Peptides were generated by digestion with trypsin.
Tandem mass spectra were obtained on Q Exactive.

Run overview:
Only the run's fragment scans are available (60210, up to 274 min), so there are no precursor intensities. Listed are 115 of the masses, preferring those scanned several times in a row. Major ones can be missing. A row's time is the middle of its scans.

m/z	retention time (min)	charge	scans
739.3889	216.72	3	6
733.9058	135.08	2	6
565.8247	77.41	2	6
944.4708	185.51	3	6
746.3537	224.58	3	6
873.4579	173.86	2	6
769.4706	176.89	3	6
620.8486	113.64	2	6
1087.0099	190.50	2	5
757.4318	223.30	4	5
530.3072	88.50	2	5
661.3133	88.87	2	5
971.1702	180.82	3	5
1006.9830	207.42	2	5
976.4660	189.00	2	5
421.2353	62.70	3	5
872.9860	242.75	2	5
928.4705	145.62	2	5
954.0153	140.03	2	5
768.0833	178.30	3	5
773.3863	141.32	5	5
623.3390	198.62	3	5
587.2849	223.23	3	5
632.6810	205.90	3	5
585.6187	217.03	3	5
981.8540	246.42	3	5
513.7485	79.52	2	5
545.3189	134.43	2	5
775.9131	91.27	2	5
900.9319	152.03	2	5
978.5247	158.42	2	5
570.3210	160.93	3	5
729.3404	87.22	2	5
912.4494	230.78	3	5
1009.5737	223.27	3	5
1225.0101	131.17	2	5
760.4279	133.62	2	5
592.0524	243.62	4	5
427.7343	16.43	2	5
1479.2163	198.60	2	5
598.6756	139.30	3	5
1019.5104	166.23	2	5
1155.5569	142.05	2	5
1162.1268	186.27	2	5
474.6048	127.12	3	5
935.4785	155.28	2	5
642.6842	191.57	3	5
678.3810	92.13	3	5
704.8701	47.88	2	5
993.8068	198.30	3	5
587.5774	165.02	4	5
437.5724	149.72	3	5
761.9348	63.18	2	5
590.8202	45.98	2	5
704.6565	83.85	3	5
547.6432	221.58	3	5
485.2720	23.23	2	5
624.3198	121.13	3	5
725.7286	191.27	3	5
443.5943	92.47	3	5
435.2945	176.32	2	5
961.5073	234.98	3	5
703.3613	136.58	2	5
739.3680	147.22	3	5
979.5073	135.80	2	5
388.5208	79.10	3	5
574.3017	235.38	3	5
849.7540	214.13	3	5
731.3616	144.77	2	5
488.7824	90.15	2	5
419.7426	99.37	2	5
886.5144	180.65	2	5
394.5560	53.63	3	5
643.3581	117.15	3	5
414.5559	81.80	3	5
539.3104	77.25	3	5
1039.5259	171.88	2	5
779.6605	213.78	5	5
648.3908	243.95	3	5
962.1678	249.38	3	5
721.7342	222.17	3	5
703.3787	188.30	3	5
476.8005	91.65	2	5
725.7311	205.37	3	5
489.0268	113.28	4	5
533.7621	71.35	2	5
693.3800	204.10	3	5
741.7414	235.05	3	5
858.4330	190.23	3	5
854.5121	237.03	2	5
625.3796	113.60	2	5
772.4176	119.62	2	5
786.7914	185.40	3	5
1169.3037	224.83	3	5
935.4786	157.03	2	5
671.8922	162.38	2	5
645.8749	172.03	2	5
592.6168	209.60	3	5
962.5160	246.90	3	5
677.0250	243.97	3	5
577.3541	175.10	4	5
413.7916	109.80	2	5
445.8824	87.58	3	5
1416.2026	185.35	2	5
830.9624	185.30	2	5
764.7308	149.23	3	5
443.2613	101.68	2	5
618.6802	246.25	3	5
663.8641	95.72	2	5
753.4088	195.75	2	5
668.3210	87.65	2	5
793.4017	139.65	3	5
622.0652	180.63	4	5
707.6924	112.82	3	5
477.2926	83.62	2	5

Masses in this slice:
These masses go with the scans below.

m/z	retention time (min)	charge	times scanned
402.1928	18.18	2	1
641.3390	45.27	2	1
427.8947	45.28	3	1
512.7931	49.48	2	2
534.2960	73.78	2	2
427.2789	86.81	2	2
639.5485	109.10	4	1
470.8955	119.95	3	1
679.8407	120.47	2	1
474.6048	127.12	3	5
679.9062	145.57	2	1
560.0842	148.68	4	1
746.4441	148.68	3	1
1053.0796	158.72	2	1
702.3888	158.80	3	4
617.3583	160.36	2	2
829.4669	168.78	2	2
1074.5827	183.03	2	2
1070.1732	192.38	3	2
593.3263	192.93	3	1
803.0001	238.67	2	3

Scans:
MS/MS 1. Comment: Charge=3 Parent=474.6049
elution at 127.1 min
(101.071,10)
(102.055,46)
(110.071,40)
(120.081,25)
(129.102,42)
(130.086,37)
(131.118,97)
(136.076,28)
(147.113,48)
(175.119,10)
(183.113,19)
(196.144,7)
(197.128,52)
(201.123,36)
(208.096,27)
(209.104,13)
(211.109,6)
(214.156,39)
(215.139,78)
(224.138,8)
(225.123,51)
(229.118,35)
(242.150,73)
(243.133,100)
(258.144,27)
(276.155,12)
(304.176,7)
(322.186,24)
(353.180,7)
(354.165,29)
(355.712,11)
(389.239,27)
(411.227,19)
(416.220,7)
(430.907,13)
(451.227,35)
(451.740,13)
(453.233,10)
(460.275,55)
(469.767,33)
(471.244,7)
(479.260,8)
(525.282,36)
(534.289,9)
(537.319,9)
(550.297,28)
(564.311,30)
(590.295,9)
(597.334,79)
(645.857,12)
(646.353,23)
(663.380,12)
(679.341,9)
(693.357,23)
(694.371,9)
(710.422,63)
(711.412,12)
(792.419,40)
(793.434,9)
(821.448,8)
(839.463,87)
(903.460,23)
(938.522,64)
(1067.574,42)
Peak identities: no ion series assigned
Putative peptide: unknown

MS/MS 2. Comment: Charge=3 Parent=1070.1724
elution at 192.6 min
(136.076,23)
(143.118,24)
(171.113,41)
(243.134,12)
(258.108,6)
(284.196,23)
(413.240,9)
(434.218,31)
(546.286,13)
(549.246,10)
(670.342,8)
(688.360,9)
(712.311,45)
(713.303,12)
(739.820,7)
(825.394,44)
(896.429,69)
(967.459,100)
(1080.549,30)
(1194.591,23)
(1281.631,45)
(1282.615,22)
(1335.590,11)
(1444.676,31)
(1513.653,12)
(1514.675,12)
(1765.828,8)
Peak identities: [(434.218, "y4"), (549.246, "y5"), (712.311, "y6"), (825.394, "y7"), (896.429, "y8"), (967.459, "y9"), (1080.549, "y10"), (1194.591, "y11"), (1281.631, "y12"), (1444.676, "y13"), (171.113, "b2"), (284.196, "b3"), (413.240, "b4"), (670.342, "b6"), (739.820, "b14-NH3^2"), (143.118, "a2"), (243.134, "internal LE"), (258.108, "internal EQ"), (136.076, "Y immonium")]
Putative peptide: AVLEQEC(+57.02)GASHPDTLGVYSNLAAIYDAMGR, probability 0.90

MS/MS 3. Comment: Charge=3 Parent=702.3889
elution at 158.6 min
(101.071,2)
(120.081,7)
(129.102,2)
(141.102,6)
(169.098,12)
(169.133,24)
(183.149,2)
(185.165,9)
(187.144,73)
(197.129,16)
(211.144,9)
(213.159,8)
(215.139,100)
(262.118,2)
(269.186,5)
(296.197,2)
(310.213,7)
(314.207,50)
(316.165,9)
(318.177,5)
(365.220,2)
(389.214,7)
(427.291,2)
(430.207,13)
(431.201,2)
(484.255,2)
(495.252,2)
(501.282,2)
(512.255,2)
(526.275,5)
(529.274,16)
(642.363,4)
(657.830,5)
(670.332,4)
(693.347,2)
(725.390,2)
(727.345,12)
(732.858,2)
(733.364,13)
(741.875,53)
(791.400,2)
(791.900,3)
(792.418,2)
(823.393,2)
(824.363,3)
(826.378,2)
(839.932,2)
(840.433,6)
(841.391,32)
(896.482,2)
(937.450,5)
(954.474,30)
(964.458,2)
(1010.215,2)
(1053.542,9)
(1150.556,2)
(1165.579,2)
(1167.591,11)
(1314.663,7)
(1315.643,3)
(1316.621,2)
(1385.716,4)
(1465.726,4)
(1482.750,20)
Peak identities: [(318.177, "y3"), (389.214, "y4"), (526.275, "y5"), (670.332, "y7"), (727.345, "y8"), (841.391, "y9"), (954.474, "y10"), (1053.542, "y11"), (1167.591, "y12"), (1314.663, "y13"), (657.830, "y13^2"), (1385.716, "y14"), (693.347, "y14^2"), (1482.750, "y15"), (741.875, "y15^2"), (791.400, "y16^2"), (839.932, "y17^2"), (896.482, "y18^2"), (215.139, "b2"), (314.207, "b3"), (427.291, "b4"), (129.102, "y1-H2O"), (823.393, "y9-H2O"), (824.363, "y9-NH3"), (937.450, "y10-NH3"), (1150.556, "y12-NH3"), (1465.726, "y15-NH3"), (732.858, "y15-H2O^2"), (733.364, "y15-NH3^2"), (197.129, "b2-H2O"), (296.197, "b3-H2O"), (187.144, "a2"), (141.102, "internal PA-CO"), (169.098, "internal PA"), (183.149, "internal LP-CO"), (185.165, "internal LV-CO"), (211.144, "internal LP"), (213.159, "internal LV"), (262.118, "internal FN"), (310.213, "internal VLP"), (316.165, "internal PAF"), (365.220, "internal PVPA"), (430.207, "internal PAFN"), (529.274, "internal PAFNV"), (642.363, "internal PAFNVI"), (120.081, "F immonium")]
Putative peptide: TLVLPVPAFNVINGGSHAGNK, probability 0.99

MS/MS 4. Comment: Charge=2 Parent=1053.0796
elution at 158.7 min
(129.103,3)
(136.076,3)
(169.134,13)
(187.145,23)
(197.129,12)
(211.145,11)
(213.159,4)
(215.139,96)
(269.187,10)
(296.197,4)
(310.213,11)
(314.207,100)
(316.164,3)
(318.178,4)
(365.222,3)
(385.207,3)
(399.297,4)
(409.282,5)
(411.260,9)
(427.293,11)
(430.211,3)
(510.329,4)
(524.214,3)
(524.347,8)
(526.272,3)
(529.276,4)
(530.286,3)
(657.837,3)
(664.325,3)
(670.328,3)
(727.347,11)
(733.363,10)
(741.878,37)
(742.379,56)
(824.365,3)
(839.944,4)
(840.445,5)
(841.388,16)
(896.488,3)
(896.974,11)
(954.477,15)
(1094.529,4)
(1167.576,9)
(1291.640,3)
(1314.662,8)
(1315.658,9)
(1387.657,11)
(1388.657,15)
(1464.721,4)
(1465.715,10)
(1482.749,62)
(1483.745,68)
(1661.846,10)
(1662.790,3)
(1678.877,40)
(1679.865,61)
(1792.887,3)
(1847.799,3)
Same neutral mass as scan 3, in a different charge state and at about the same time. Recurring here: that scan's y10, y12, y13, y13^2, y15, y15^2, y17^2 and y18^2.
Peak identities: [(318.178, "y3"), (526.272, "y5"), (670.328, "y7"), (727.347, "y8"), (841.388, "y9"), (954.477, "y10"), (1167.576, "y12"), (1314.662, "y13"), (657.837, "y13^2"), (1482.749, "y15"), (741.878, "y15^2"), (1678.877, "y17"), (839.944, "y17^2"), (896.488, "y18^2"), (215.139, "b2"), (314.207, "b3"), (427.293, "b4"), (524.347, "b5"), (129.103, "y1-H2O"), (824.365, "y9-NH3"), (1464.721, "y15-H2O"), (1465.715, "y15-NH3"), (733.363, "y15-NH3^2"), (1661.846, "y17-NH3"), (197.129, "b2-H2O"), (296.197, "b3-H2O"), (409.282, "b4-H2O"), (187.145, "a2"), (399.297, "a4"), (211.145, "internal LP"), (213.159, "internal LV"), (310.213, "internal VLP"), (316.164, "internal PAF"), (365.222, "internal PVPA"), (430.211, "internal PAFN"), (529.276, "internal PAFNV"), (742.379, "y15^2+i"), (840.445, "y17^2+i"), (1315.658, "y13+i"), (1483.745, "y15+i")]
Putative peptide: TLVLPVPAFNVINGGSHAGNK, probability 0.99

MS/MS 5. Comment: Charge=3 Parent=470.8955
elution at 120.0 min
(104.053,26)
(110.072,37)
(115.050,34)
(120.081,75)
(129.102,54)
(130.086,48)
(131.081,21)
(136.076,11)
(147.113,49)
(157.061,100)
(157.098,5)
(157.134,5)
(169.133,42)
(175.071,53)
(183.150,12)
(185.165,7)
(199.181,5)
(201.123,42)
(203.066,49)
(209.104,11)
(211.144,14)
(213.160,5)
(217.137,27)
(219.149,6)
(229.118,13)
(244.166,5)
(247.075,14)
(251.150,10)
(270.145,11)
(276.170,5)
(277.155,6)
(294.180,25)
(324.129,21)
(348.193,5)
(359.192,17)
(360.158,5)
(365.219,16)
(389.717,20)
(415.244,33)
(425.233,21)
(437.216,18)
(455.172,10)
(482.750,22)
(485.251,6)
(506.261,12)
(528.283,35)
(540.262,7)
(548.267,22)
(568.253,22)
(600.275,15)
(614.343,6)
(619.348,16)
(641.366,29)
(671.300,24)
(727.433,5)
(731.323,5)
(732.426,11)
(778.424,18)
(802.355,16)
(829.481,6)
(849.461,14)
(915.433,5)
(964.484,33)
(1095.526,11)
Peak identities: [(147.113, "y1"), (294.180, "y2"), (365.219, "y3"), (528.283, "y4"), (641.366, "y5"), (778.424, "y6"), (389.717, "y6^2"), (849.461, "y7"), (425.233, "y7^2"), (964.484, "y8"), (482.750, "y8^2"), (1095.526, "y9"), (548.267, "y9^2"), (203.066, "b2"), (129.102, "y1-H2O"), (130.086, "y1-NH3"), (276.170, "y2-H2O"), (277.155, "y2-NH3"), (348.193, "y3-NH3"), (175.071, "a2"), (201.123, "internal DL-CO"), (209.104, "internal AH"), (229.118, "internal DL"), (247.075, "internal MD"), (251.150, "internal HL"), (324.129, "internal DAH"), (360.158, "internal DLM"), (437.216, "internal DAHL"), (455.172, "internal MDAH"), (485.251, "internal AHLY"), (104.053, "M immonium"), (110.072, "H immonium"), (120.081, "F immonium"), (136.076, "Y immonium")]
Putative peptide: SDLMDAHLYAFK, probability 0.99

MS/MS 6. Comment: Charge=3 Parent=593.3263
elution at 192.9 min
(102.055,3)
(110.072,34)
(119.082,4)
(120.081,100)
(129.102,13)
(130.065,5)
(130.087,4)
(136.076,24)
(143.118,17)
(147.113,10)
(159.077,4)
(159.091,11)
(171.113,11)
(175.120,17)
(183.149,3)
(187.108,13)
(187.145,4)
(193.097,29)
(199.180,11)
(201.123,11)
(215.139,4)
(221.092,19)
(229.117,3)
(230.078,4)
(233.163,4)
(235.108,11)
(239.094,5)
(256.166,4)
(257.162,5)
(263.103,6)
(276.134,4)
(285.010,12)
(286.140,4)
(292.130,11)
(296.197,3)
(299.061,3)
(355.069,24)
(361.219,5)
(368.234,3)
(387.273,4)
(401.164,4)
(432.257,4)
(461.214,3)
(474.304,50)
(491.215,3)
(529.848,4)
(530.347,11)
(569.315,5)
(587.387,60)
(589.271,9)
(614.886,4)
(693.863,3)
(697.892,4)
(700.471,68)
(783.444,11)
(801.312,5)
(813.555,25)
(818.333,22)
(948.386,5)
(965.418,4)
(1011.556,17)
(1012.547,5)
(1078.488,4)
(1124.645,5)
Peak identities: [(175.120, "y1"), (387.273, "y3"), (474.304, "y4"), (587.387, "y5"), (700.471, "y6"), (813.555, "y7"), (276.134, "b2"), (461.214, "b4"), (589.271, "b5"), (818.333, "b7"), (965.418, "b8"), (1078.488, "b9"), (257.162, "y2-NH3"), (801.312, "b7-NH3"), (948.386, "b8-NH3"), (201.123, "internal LS"), (230.078, "internal ND"), (235.108, "internal DF-CO"), (263.103, "internal DF"), (120.081, "F immonium")]
Putative peptide: FQGQQNDFILLSLVR, probability 0.99

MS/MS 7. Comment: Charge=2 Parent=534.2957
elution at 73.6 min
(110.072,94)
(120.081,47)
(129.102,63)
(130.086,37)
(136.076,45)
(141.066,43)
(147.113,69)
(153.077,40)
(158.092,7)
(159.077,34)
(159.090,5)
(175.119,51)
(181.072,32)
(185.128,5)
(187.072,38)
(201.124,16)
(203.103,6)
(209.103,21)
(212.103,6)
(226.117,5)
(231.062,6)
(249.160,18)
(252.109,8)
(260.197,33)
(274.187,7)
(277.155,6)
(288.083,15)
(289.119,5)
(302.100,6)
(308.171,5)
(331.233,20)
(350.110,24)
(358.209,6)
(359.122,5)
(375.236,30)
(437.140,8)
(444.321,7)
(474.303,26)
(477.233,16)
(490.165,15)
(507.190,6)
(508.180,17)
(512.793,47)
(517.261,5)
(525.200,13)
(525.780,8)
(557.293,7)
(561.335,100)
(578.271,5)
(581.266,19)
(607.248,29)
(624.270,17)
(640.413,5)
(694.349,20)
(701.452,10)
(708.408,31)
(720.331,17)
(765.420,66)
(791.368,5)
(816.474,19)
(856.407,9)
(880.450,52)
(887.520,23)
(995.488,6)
Peak identities: [(147.113, "y1"), (260.197, "y2"), (331.233, "y3"), (444.321, "y4"), (701.452, "y7"), (816.474, "y8"), (887.520, "y9"), (181.072, "b1"), (252.109, "b2"), (525.200, "b5"), (624.270, "b6"), (129.102, "y1-H2O"), (130.086, "y1-NH3"), (507.190, "b5-H2O"), (153.077, "a1"), (525.780, "p-NH3^2"), (110.072, "H immonium")]
Putative peptide: (+43.01)-HADSAVLALK, probability 0.90

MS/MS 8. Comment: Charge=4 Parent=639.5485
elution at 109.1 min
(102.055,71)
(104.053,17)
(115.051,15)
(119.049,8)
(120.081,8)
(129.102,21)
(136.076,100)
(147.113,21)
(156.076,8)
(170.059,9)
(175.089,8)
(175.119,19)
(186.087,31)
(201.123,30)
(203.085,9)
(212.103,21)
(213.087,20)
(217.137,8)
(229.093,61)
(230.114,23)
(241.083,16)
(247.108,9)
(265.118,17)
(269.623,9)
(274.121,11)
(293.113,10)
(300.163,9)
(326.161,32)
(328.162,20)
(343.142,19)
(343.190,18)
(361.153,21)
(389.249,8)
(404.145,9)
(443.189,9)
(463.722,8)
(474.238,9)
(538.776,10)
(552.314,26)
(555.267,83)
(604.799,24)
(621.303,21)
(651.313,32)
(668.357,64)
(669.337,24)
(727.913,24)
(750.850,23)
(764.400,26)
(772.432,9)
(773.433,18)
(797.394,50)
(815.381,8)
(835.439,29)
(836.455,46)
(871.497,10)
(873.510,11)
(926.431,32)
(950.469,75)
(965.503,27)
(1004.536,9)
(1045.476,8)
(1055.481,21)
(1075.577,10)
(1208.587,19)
Peak identities: [(147.113, "y1"), (389.249, "y3"), (552.314, "y4"), (836.455, "y7"), (965.503, "y8"), (1208.587, "y10"), (604.799, "y10^2"), (750.850, "y12^2"), (815.381, "y13^2"), (343.190, "b2"), (555.267, "b4"), (668.357, "b5"), (797.394, "b6"), (926.431, "b7"), (463.722, "b7^2"), (1055.481, "b8"), (129.102, "y1-H2O"), (538.776, "y9-NH3^2"), (326.161, "b2-NH3"), (269.623, "b4-NH3^2"), (213.087, "internal PD"), (265.118, "internal EY-CO"), (293.113, "internal EY"), (102.055, "E immonium"), (136.076, "Y immonium")]
Putative peptide: WRPDLEEEYEDQEGNIYNKK, probability 0.99

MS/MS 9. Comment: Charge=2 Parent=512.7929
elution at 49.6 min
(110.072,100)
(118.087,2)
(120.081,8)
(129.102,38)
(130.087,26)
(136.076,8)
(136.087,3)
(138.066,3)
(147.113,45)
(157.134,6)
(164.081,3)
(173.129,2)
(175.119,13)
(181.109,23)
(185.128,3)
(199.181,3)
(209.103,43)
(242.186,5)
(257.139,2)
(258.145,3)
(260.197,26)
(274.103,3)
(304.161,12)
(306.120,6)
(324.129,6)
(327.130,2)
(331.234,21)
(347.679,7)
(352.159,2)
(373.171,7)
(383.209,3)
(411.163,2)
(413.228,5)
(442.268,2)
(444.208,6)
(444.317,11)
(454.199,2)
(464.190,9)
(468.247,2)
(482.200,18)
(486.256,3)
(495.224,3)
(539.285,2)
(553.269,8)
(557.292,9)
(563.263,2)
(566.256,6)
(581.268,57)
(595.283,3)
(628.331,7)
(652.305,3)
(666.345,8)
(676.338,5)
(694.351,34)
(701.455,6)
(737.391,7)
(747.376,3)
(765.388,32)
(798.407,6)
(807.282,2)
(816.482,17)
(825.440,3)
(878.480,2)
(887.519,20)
Compared with scan 7, this peptide measures about 43.01 Da lighter. Recurring here: scan 7's y1, y2, y3, y4, y7, y8 and y9. Moved by the same mass: that scan's b2 to 209.103, b5 to 482.200, b6 to 581.268.
Peak identities: [(147.113, "y1"), (260.197, "y2"), (331.234, "y3"), (444.317, "y4"), (701.455, "y7"), (816.482, "y8"), (887.519, "y9"), (209.103, "b2"), (324.129, "b3"), (411.163, "b4"), (482.200, "b5"), (581.268, "b6"), (694.351, "b7"), (347.679, "b7^2"), (765.388, "b8"), (878.480, "b9"), (129.102, "y1-H2O"), (130.087, "y1-NH3"), (242.186, "y2-H2O"), (306.120, "b3-H2O"), (464.190, "b5-H2O"), (563.263, "b6-H2O"), (676.338, "b7-H2O"), (747.376, "b8-H2O"), (181.109, "a2"), (553.269, "a6"), (737.391, "a8"), (157.134, "internal LA-CO"), (185.128, "internal LA"), (258.145, "internal SAV"), (274.103, "internal ADS"), (373.171, "internal DSAV"), (110.072, "H immonium")]
Putative peptide: HADSAVLALK, probability 0.99

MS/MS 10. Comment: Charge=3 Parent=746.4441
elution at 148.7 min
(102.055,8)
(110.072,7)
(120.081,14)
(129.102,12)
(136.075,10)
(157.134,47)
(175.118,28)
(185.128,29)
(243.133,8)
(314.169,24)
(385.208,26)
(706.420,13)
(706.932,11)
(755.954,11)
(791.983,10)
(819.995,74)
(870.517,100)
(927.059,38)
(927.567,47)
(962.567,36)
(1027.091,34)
Peak identities: [(175.118, "y1"), (706.420, "y12^2"), (755.954, "y13^2"), (819.995, "y15^2"), (870.517, "y16^2"), (927.059, "y17^2"), (962.567, "y18^2"), (1027.091, "y19^2"), (185.128, "b2"), (314.169, "b3"), (385.208, "b4"), (157.134, "a2"), (243.133, "internal LE"), (102.055, "E immonium"), (120.081, "F immonium"), (927.567, "y17^2+i")]
Putative peptide: ALEALTGAVFQRPPLISAVKR, probability 0.90

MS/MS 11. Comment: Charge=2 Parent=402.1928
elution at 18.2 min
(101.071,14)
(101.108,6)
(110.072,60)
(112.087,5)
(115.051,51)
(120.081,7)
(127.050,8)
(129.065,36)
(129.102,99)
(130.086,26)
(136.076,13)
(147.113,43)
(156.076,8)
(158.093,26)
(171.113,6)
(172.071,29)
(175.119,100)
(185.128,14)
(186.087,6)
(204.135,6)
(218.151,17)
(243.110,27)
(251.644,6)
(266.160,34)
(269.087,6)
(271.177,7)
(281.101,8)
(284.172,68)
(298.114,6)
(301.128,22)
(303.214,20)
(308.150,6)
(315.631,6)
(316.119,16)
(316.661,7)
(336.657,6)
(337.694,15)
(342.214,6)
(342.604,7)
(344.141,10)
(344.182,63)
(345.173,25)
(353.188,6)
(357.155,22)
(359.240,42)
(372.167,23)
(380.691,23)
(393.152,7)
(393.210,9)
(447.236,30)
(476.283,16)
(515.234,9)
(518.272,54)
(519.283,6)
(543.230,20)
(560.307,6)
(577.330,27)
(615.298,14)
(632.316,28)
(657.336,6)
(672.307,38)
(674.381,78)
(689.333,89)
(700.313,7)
Peak identities: [(147.113, "y1"), (284.172, "y2"), (447.236, "y3"), (518.272, "y4"), (632.316, "y5"), (316.661, "y5^2"), (689.333, "y6"), (345.173, "y6^2"), (115.051, "b1"), (172.071, "b2"), (357.155, "b4"), (129.102, "y1-H2O"), (130.086, "y1-NH3"), (266.160, "y2-H2O"), (308.150, "y5-NH3^2"), (672.307, "y6-NH3"), (336.657, "y6-NH3^2"), (269.087, "b3-NH3"), (158.093, "internal NA-CO"), (186.087, "internal NA"), (243.110, "internal GNA"), (301.128, "internal YH"), (372.167, "internal AYH"), (101.108, "K immonium"), (110.072, "H immonium"), (136.076, "Y immonium")]
Putative peptide: (+43.01)-AGNAYHK, probability 0.90

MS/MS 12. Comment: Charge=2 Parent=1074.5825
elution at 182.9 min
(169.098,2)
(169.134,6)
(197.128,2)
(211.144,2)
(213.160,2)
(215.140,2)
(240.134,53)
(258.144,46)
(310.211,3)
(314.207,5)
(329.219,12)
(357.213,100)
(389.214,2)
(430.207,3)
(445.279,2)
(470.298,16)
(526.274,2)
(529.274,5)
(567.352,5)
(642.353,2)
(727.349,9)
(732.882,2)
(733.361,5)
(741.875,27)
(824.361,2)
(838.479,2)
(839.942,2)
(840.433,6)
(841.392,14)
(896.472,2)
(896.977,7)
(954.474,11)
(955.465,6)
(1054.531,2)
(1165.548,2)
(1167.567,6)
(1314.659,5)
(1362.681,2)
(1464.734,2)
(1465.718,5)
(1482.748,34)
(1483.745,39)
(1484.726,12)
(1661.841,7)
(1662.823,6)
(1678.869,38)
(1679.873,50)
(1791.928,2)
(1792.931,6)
Relative to scan 3, the neutral mass is about 43.01 Da heavier. The peaks in common include that scan's y8, y9, y10, y13, y15, y15^2, y17^2 and y18^2. Shifted by that mass: that scan's b2 to 258.144, b3 to 357.213, b4 to 470.298.
Peak identities: [(389.214, "y4"), (526.274, "y5"), (727.349, "y8"), (841.392, "y9"), (954.474, "y10"), (1314.659, "y13"), (1482.748, "y15"), (741.875, "y15^2"), (1678.869, "y17"), (839.942, "y17^2"), (896.472, "y18^2"), (258.144, "b2"), (357.213, "b3"), (470.298, "b4"), (567.352, "b5"), (824.361, "y9-NH3"), (1464.734, "y15-H2O"), (1465.718, "y15-NH3"), (733.361, "y15-NH3^2"), (1661.841, "y17-NH3"), (240.134, "b2-H2O"), (329.219, "a3"), (169.098, "internal PA"), (169.134, "internal PV-CO"), (197.128, "internal PV"), (211.144, "internal LP"), (213.160, "internal LV"), (310.211, "internal VLP"), (430.207, "internal PAFN"), (529.274, "internal PAFNV"), (1483.745, "y15+i"), (1679.873, "y17+i")]
Putative peptide: (+43.01)-TLVLPVPAFNVINGGSHAGNK, probability 0.90

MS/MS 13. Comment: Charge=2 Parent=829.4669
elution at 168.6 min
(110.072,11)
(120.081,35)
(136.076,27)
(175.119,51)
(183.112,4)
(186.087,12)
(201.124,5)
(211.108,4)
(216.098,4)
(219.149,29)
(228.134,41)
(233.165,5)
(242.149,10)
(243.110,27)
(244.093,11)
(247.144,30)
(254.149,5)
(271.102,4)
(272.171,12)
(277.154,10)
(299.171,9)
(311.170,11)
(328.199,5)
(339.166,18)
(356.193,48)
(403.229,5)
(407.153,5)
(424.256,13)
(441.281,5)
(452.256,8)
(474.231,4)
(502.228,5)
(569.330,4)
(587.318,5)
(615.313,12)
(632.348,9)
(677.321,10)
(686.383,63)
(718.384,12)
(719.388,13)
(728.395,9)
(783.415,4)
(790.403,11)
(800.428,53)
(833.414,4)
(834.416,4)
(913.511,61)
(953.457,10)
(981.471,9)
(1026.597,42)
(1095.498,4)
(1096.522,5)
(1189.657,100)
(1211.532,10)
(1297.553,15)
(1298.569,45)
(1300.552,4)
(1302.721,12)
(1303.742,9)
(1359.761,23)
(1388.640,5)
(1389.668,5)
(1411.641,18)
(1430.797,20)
Peak identities: [(175.119, "y1"), (403.229, "y3"), (686.383, "y6"), (800.428, "y7"), (913.511, "y8"), (1026.597, "y9"), (1189.657, "y10"), (1359.761, "y12"), (1430.797, "y13"), (228.134, "b2"), (299.171, "b3"), (356.193, "b4"), (211.108, "b2-NH3"), (339.166, "b4-NH3"), (615.313, "b6-NH3"), (728.395, "b7-NH3"), (328.199, "a4"), (186.087, "internal NA"), (242.149, "internal AGI"), (243.110, "internal NAG"), (277.154, "internal IY"), (136.076, "Y immonium")]
Putative peptide: INAGIYLLNPSVLDR, probability 0.99

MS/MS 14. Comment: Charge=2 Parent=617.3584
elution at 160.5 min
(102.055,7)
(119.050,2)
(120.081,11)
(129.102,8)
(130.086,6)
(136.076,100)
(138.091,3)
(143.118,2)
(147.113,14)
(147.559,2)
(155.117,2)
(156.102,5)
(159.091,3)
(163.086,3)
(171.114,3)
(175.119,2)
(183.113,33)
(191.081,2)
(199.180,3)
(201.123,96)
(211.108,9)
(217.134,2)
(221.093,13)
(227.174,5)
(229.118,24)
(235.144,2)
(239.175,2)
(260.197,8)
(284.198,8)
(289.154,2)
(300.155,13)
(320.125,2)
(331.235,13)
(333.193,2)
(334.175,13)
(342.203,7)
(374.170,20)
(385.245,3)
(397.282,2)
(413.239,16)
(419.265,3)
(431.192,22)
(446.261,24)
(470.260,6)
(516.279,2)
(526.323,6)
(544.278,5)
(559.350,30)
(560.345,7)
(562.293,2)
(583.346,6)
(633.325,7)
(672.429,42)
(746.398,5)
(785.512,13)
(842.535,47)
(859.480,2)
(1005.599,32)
Peak identities: no ion series assigned
Putative peptide: no reliable match

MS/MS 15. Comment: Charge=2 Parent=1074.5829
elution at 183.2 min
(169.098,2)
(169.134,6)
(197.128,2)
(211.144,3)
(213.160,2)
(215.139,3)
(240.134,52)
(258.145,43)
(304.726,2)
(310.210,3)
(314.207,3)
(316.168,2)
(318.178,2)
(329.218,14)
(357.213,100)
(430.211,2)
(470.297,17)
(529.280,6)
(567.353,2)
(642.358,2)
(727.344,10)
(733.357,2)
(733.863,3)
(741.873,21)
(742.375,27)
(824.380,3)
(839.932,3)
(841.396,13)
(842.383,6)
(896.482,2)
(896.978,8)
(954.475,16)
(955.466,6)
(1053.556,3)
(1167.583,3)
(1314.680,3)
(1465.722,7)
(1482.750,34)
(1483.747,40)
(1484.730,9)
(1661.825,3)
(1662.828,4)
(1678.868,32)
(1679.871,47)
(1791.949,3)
The same precursor as scan 12 and at about the same time. Recurring here: that scan's y9, y10, y13, y15, y15^2, y17, y17^2 and y18^2.
Peak identities: [(318.178, "y3"), (727.344, "y8"), (841.396, "y9"), (954.475, "y10"), (1053.556, "y11"), (1167.583, "y12"), (1314.680, "y13"), (1482.750, "y15"), (741.873, "y15^2"), (1678.868, "y17"), (839.932, "y17^2"), (1791.949, "y18"), (896.482, "y18^2"), (258.145, "b2"), (357.213, "b3"), (470.297, "b4"), (567.353, "b5"), (824.380, "y9-NH3"), (1465.722, "y15-NH3"), (733.357, "y15-NH3^2"), (1661.825, "y17-NH3"), (240.134, "b2-H2O"), (329.218, "a3"), (169.098, "internal PA"), (169.134, "internal PV-CO"), (197.128, "internal PV"), (211.144, "internal LP"), (213.160, "internal LV"), (310.210, "internal VLP"), (316.168, "internal PAF"), (430.211, "internal PAFN"), (529.280, "internal PAFNV"), (642.358, "internal PAFNVI"), (733.863, "y15-NH3^2+i"), (742.375, "y15^2+i"), (1483.747, "y15+i"), (1662.828, "y17-NH3+i"), (1679.871, "y17+i")]
Putative peptide: (+43.01)-TLVLPVPAFNVINGGSHAGNK, probability 0.90

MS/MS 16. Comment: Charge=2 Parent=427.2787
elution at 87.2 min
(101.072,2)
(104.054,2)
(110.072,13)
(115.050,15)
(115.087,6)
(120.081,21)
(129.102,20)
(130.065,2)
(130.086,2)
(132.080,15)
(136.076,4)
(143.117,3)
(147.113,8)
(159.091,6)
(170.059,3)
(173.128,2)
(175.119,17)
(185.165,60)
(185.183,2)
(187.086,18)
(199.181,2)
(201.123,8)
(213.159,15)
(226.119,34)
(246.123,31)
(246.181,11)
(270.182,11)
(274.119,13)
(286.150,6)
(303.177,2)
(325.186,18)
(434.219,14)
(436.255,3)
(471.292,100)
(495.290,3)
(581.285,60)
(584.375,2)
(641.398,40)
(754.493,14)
Peak identities: [(147.113, "y1"), (246.181, "y2"), (471.292, "y4"), (584.375, "y5"), (641.398, "y6"), (213.159, "b2"), (270.182, "b3"), (129.102, "y1-H2O"), (130.086, "y1-NH3"), (185.165, "a2"), (226.119, "internal PQ"), (325.186, "internal PQV"), (101.072, "Q immonium")]
Putative peptide: VLGIPQVK, probability 0.99

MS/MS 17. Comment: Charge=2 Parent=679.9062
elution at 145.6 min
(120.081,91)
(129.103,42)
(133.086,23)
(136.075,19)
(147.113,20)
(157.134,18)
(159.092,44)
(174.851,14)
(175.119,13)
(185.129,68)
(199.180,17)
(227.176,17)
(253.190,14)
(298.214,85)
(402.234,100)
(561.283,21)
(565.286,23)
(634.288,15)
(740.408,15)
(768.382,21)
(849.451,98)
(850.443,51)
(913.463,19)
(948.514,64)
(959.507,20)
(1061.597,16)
Peak identities: [(147.113, "y1"), (402.234, "y4"), (849.451, "y8"), (948.514, "y9"), (1061.597, "y10"), (185.129, "b2"), (298.214, "b3"), (129.103, "y1-H2O"), (157.134, "a2"), (199.180, "internal LL-CO"), (227.176, "internal LL"), (136.075, "Y immonium")]
Putative peptide: LALLVGINYPGTK, probability 0.99

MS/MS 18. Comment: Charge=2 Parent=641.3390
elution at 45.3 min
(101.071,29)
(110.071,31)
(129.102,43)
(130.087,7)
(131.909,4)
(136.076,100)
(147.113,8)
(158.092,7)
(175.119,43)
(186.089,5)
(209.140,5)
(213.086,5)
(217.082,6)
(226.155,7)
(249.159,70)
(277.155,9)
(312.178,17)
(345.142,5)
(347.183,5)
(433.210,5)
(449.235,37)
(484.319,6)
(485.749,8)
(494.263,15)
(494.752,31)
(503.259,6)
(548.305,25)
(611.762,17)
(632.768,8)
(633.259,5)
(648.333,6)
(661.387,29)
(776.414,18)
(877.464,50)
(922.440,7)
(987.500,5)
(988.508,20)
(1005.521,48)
Peak identities: no ion series assigned
Putative peptide: no confident match

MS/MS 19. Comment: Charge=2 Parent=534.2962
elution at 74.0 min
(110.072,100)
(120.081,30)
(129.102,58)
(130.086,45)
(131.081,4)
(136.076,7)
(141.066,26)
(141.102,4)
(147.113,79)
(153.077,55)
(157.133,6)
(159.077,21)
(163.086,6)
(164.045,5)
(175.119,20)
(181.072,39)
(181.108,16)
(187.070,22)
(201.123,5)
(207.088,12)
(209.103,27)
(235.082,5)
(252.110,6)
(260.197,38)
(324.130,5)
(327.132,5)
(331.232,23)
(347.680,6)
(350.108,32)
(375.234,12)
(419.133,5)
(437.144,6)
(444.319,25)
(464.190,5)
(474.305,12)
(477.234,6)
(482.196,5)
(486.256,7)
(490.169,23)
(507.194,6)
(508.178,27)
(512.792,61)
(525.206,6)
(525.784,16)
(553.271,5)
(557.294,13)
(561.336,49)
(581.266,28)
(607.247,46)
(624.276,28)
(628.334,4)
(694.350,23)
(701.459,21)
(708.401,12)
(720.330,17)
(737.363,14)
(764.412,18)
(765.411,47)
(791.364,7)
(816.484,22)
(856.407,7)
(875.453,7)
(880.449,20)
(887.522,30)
Same precursor as scan 7 and at about the same time. Recurring here: that scan's b6, y1, y2, y3, y4, y7, y8 and y9.
Peak identities: [(147.113, "y1"), (260.197, "y2"), (331.232, "y3"), (444.319, "y4"), (701.459, "y7"), (816.484, "y8"), (887.522, "y9"), (181.072, "b1"), (252.110, "b2"), (525.206, "b5"), (624.276, "b6"), (737.363, "b7"), (129.102, "y1-H2O"), (130.086, "y1-NH3"), (507.194, "b5-H2O"), (153.077, "a1"), (525.784, "p-NH3^2"), (131.081, "internal SA-CO"), (141.066, "internal SA-H2O"), (159.077, "internal SA"), (187.070, "internal AD"), (110.072, "H immonium")]
Putative peptide: (+43.01)-HADSAVLALK, probability 0.90

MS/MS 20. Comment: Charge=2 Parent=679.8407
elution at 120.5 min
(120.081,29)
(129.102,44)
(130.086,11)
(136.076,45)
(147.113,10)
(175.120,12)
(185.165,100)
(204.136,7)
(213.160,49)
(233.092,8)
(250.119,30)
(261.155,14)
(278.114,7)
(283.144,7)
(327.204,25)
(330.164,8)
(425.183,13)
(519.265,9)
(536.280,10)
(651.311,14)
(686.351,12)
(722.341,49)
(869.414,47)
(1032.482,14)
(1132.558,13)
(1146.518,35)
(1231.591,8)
Peak identities: [(147.113, "y1"), (261.155, "y2"), (536.280, "y4"), (651.311, "y5"), (722.341, "y6"), (869.414, "y7"), (1032.482, "y8"), (1146.518, "y9"), (213.160, "b2"), (327.204, "b3"), (129.102, "y1-H2O"), (130.086, "y1-NH3"), (519.265, "y4-NH3"), (185.165, "a2"), (250.119, "internal NY-CO"), (278.114, "internal NY"), (425.183, "internal NYF"), (120.081, "F immonium"), (136.076, "Y immonium")]
Putative peptide: LVNYFADQFNK, probability 0.99

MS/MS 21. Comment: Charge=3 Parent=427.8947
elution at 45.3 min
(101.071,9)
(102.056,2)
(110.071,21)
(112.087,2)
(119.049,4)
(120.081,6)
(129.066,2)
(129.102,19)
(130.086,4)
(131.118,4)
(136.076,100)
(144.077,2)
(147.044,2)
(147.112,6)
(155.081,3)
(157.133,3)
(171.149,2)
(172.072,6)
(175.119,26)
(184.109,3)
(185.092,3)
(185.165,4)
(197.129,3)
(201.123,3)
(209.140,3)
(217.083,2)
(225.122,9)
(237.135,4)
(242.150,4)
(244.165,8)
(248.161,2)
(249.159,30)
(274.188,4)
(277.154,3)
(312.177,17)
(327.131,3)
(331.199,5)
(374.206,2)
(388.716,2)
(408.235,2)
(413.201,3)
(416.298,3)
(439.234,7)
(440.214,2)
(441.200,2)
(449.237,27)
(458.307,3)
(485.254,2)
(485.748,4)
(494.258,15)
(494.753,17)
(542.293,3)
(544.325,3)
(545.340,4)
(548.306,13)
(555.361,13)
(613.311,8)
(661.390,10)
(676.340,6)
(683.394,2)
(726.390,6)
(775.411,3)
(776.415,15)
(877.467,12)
Peak identities: no ion series assigned
Putative peptide: unknown

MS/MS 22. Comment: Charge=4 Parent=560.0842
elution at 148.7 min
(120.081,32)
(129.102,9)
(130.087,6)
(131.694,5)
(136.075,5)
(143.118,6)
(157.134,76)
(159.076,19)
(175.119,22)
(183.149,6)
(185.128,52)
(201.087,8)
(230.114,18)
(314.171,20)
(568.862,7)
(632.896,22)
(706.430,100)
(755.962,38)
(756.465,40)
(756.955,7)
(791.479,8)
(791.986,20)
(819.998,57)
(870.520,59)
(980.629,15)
Same neutral mass as scan 10, in a different charge state and at about the same time. The peaks in common include scan 10's b2, b3, y1, y12^2, y13^2, y15^2 and y16^2.
Peak identities: [(175.119, "y1"), (980.629, "y9"), (568.862, "y10^2"), (632.896, "y11^2"), (706.430, "y12^2"), (755.962, "y13^2"), (791.479, "y14^2"), (819.998, "y15^2"), (870.520, "y16^2"), (185.128, "b2"), (314.171, "b3"), (157.134, "a2"), (159.076, "internal TG"), (201.087, "internal EA"), (230.114, "internal TGA"), (120.081, "F immonium"), (756.465, "y13^2+i")]
Putative peptide: ALEALTGAVFQRPPLISAVKR, probability 0.99

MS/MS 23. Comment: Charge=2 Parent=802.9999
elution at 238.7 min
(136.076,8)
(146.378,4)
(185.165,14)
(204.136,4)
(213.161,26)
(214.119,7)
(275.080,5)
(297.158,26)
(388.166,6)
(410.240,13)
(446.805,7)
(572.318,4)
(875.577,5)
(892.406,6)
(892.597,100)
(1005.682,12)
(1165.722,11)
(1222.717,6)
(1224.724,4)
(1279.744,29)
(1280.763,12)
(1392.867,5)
Peak identities: [(892.597, "y8"), (446.805, "y8^2"), (1005.682, "y9"), (1165.722, "y10"), (1222.717, "y11"), (1279.744, "y12"), (213.161, "b2"), (875.577, "y8-NH3"), (185.165, "a2"), (275.080, "internal GGC(+57.02)"), (388.166, "internal LGGC(+57.02)")]
Putative peptide: VLLGGC(+57.02)IPPLLALLR, probability 0.90

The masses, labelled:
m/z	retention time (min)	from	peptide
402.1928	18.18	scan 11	(+43.01)-AGNAYHK
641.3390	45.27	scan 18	unlabelled
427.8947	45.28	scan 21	unlabelled
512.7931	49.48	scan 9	HADSAVLALK
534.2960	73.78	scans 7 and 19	(+43.01)-HADSAVLALK
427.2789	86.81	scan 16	VLGIPQVK
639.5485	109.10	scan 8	WRPDLEEEYEDQEGNIYNKK
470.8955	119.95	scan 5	SDLMDAHLYAFK
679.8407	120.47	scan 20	LVNYFADQFNK
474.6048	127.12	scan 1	unlabelled
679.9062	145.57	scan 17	LALLVGINYPGTK
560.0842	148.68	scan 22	ALEALTGAVFQRPPLISAVKR
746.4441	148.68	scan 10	ALEALTGAVFQRPPLISAVKR
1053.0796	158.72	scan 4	TLVLPVPAFNVINGGSHAGNK
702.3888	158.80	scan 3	TLVLPVPAFNVINGGSHAGNK
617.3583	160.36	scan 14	unlabelled
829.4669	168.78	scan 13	INAGIYLLNPSVLDR
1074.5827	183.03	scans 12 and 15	(+43.01)-TLVLPVPAFNVINGGSHAGNK
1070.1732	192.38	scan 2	AVLEQEC(+57.02)GASHPDTLGVYSNLAAIYDAMGR
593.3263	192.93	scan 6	FQGQQNDFILLSLVR
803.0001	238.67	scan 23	VLLGGC(+57.02)IPPLLALLR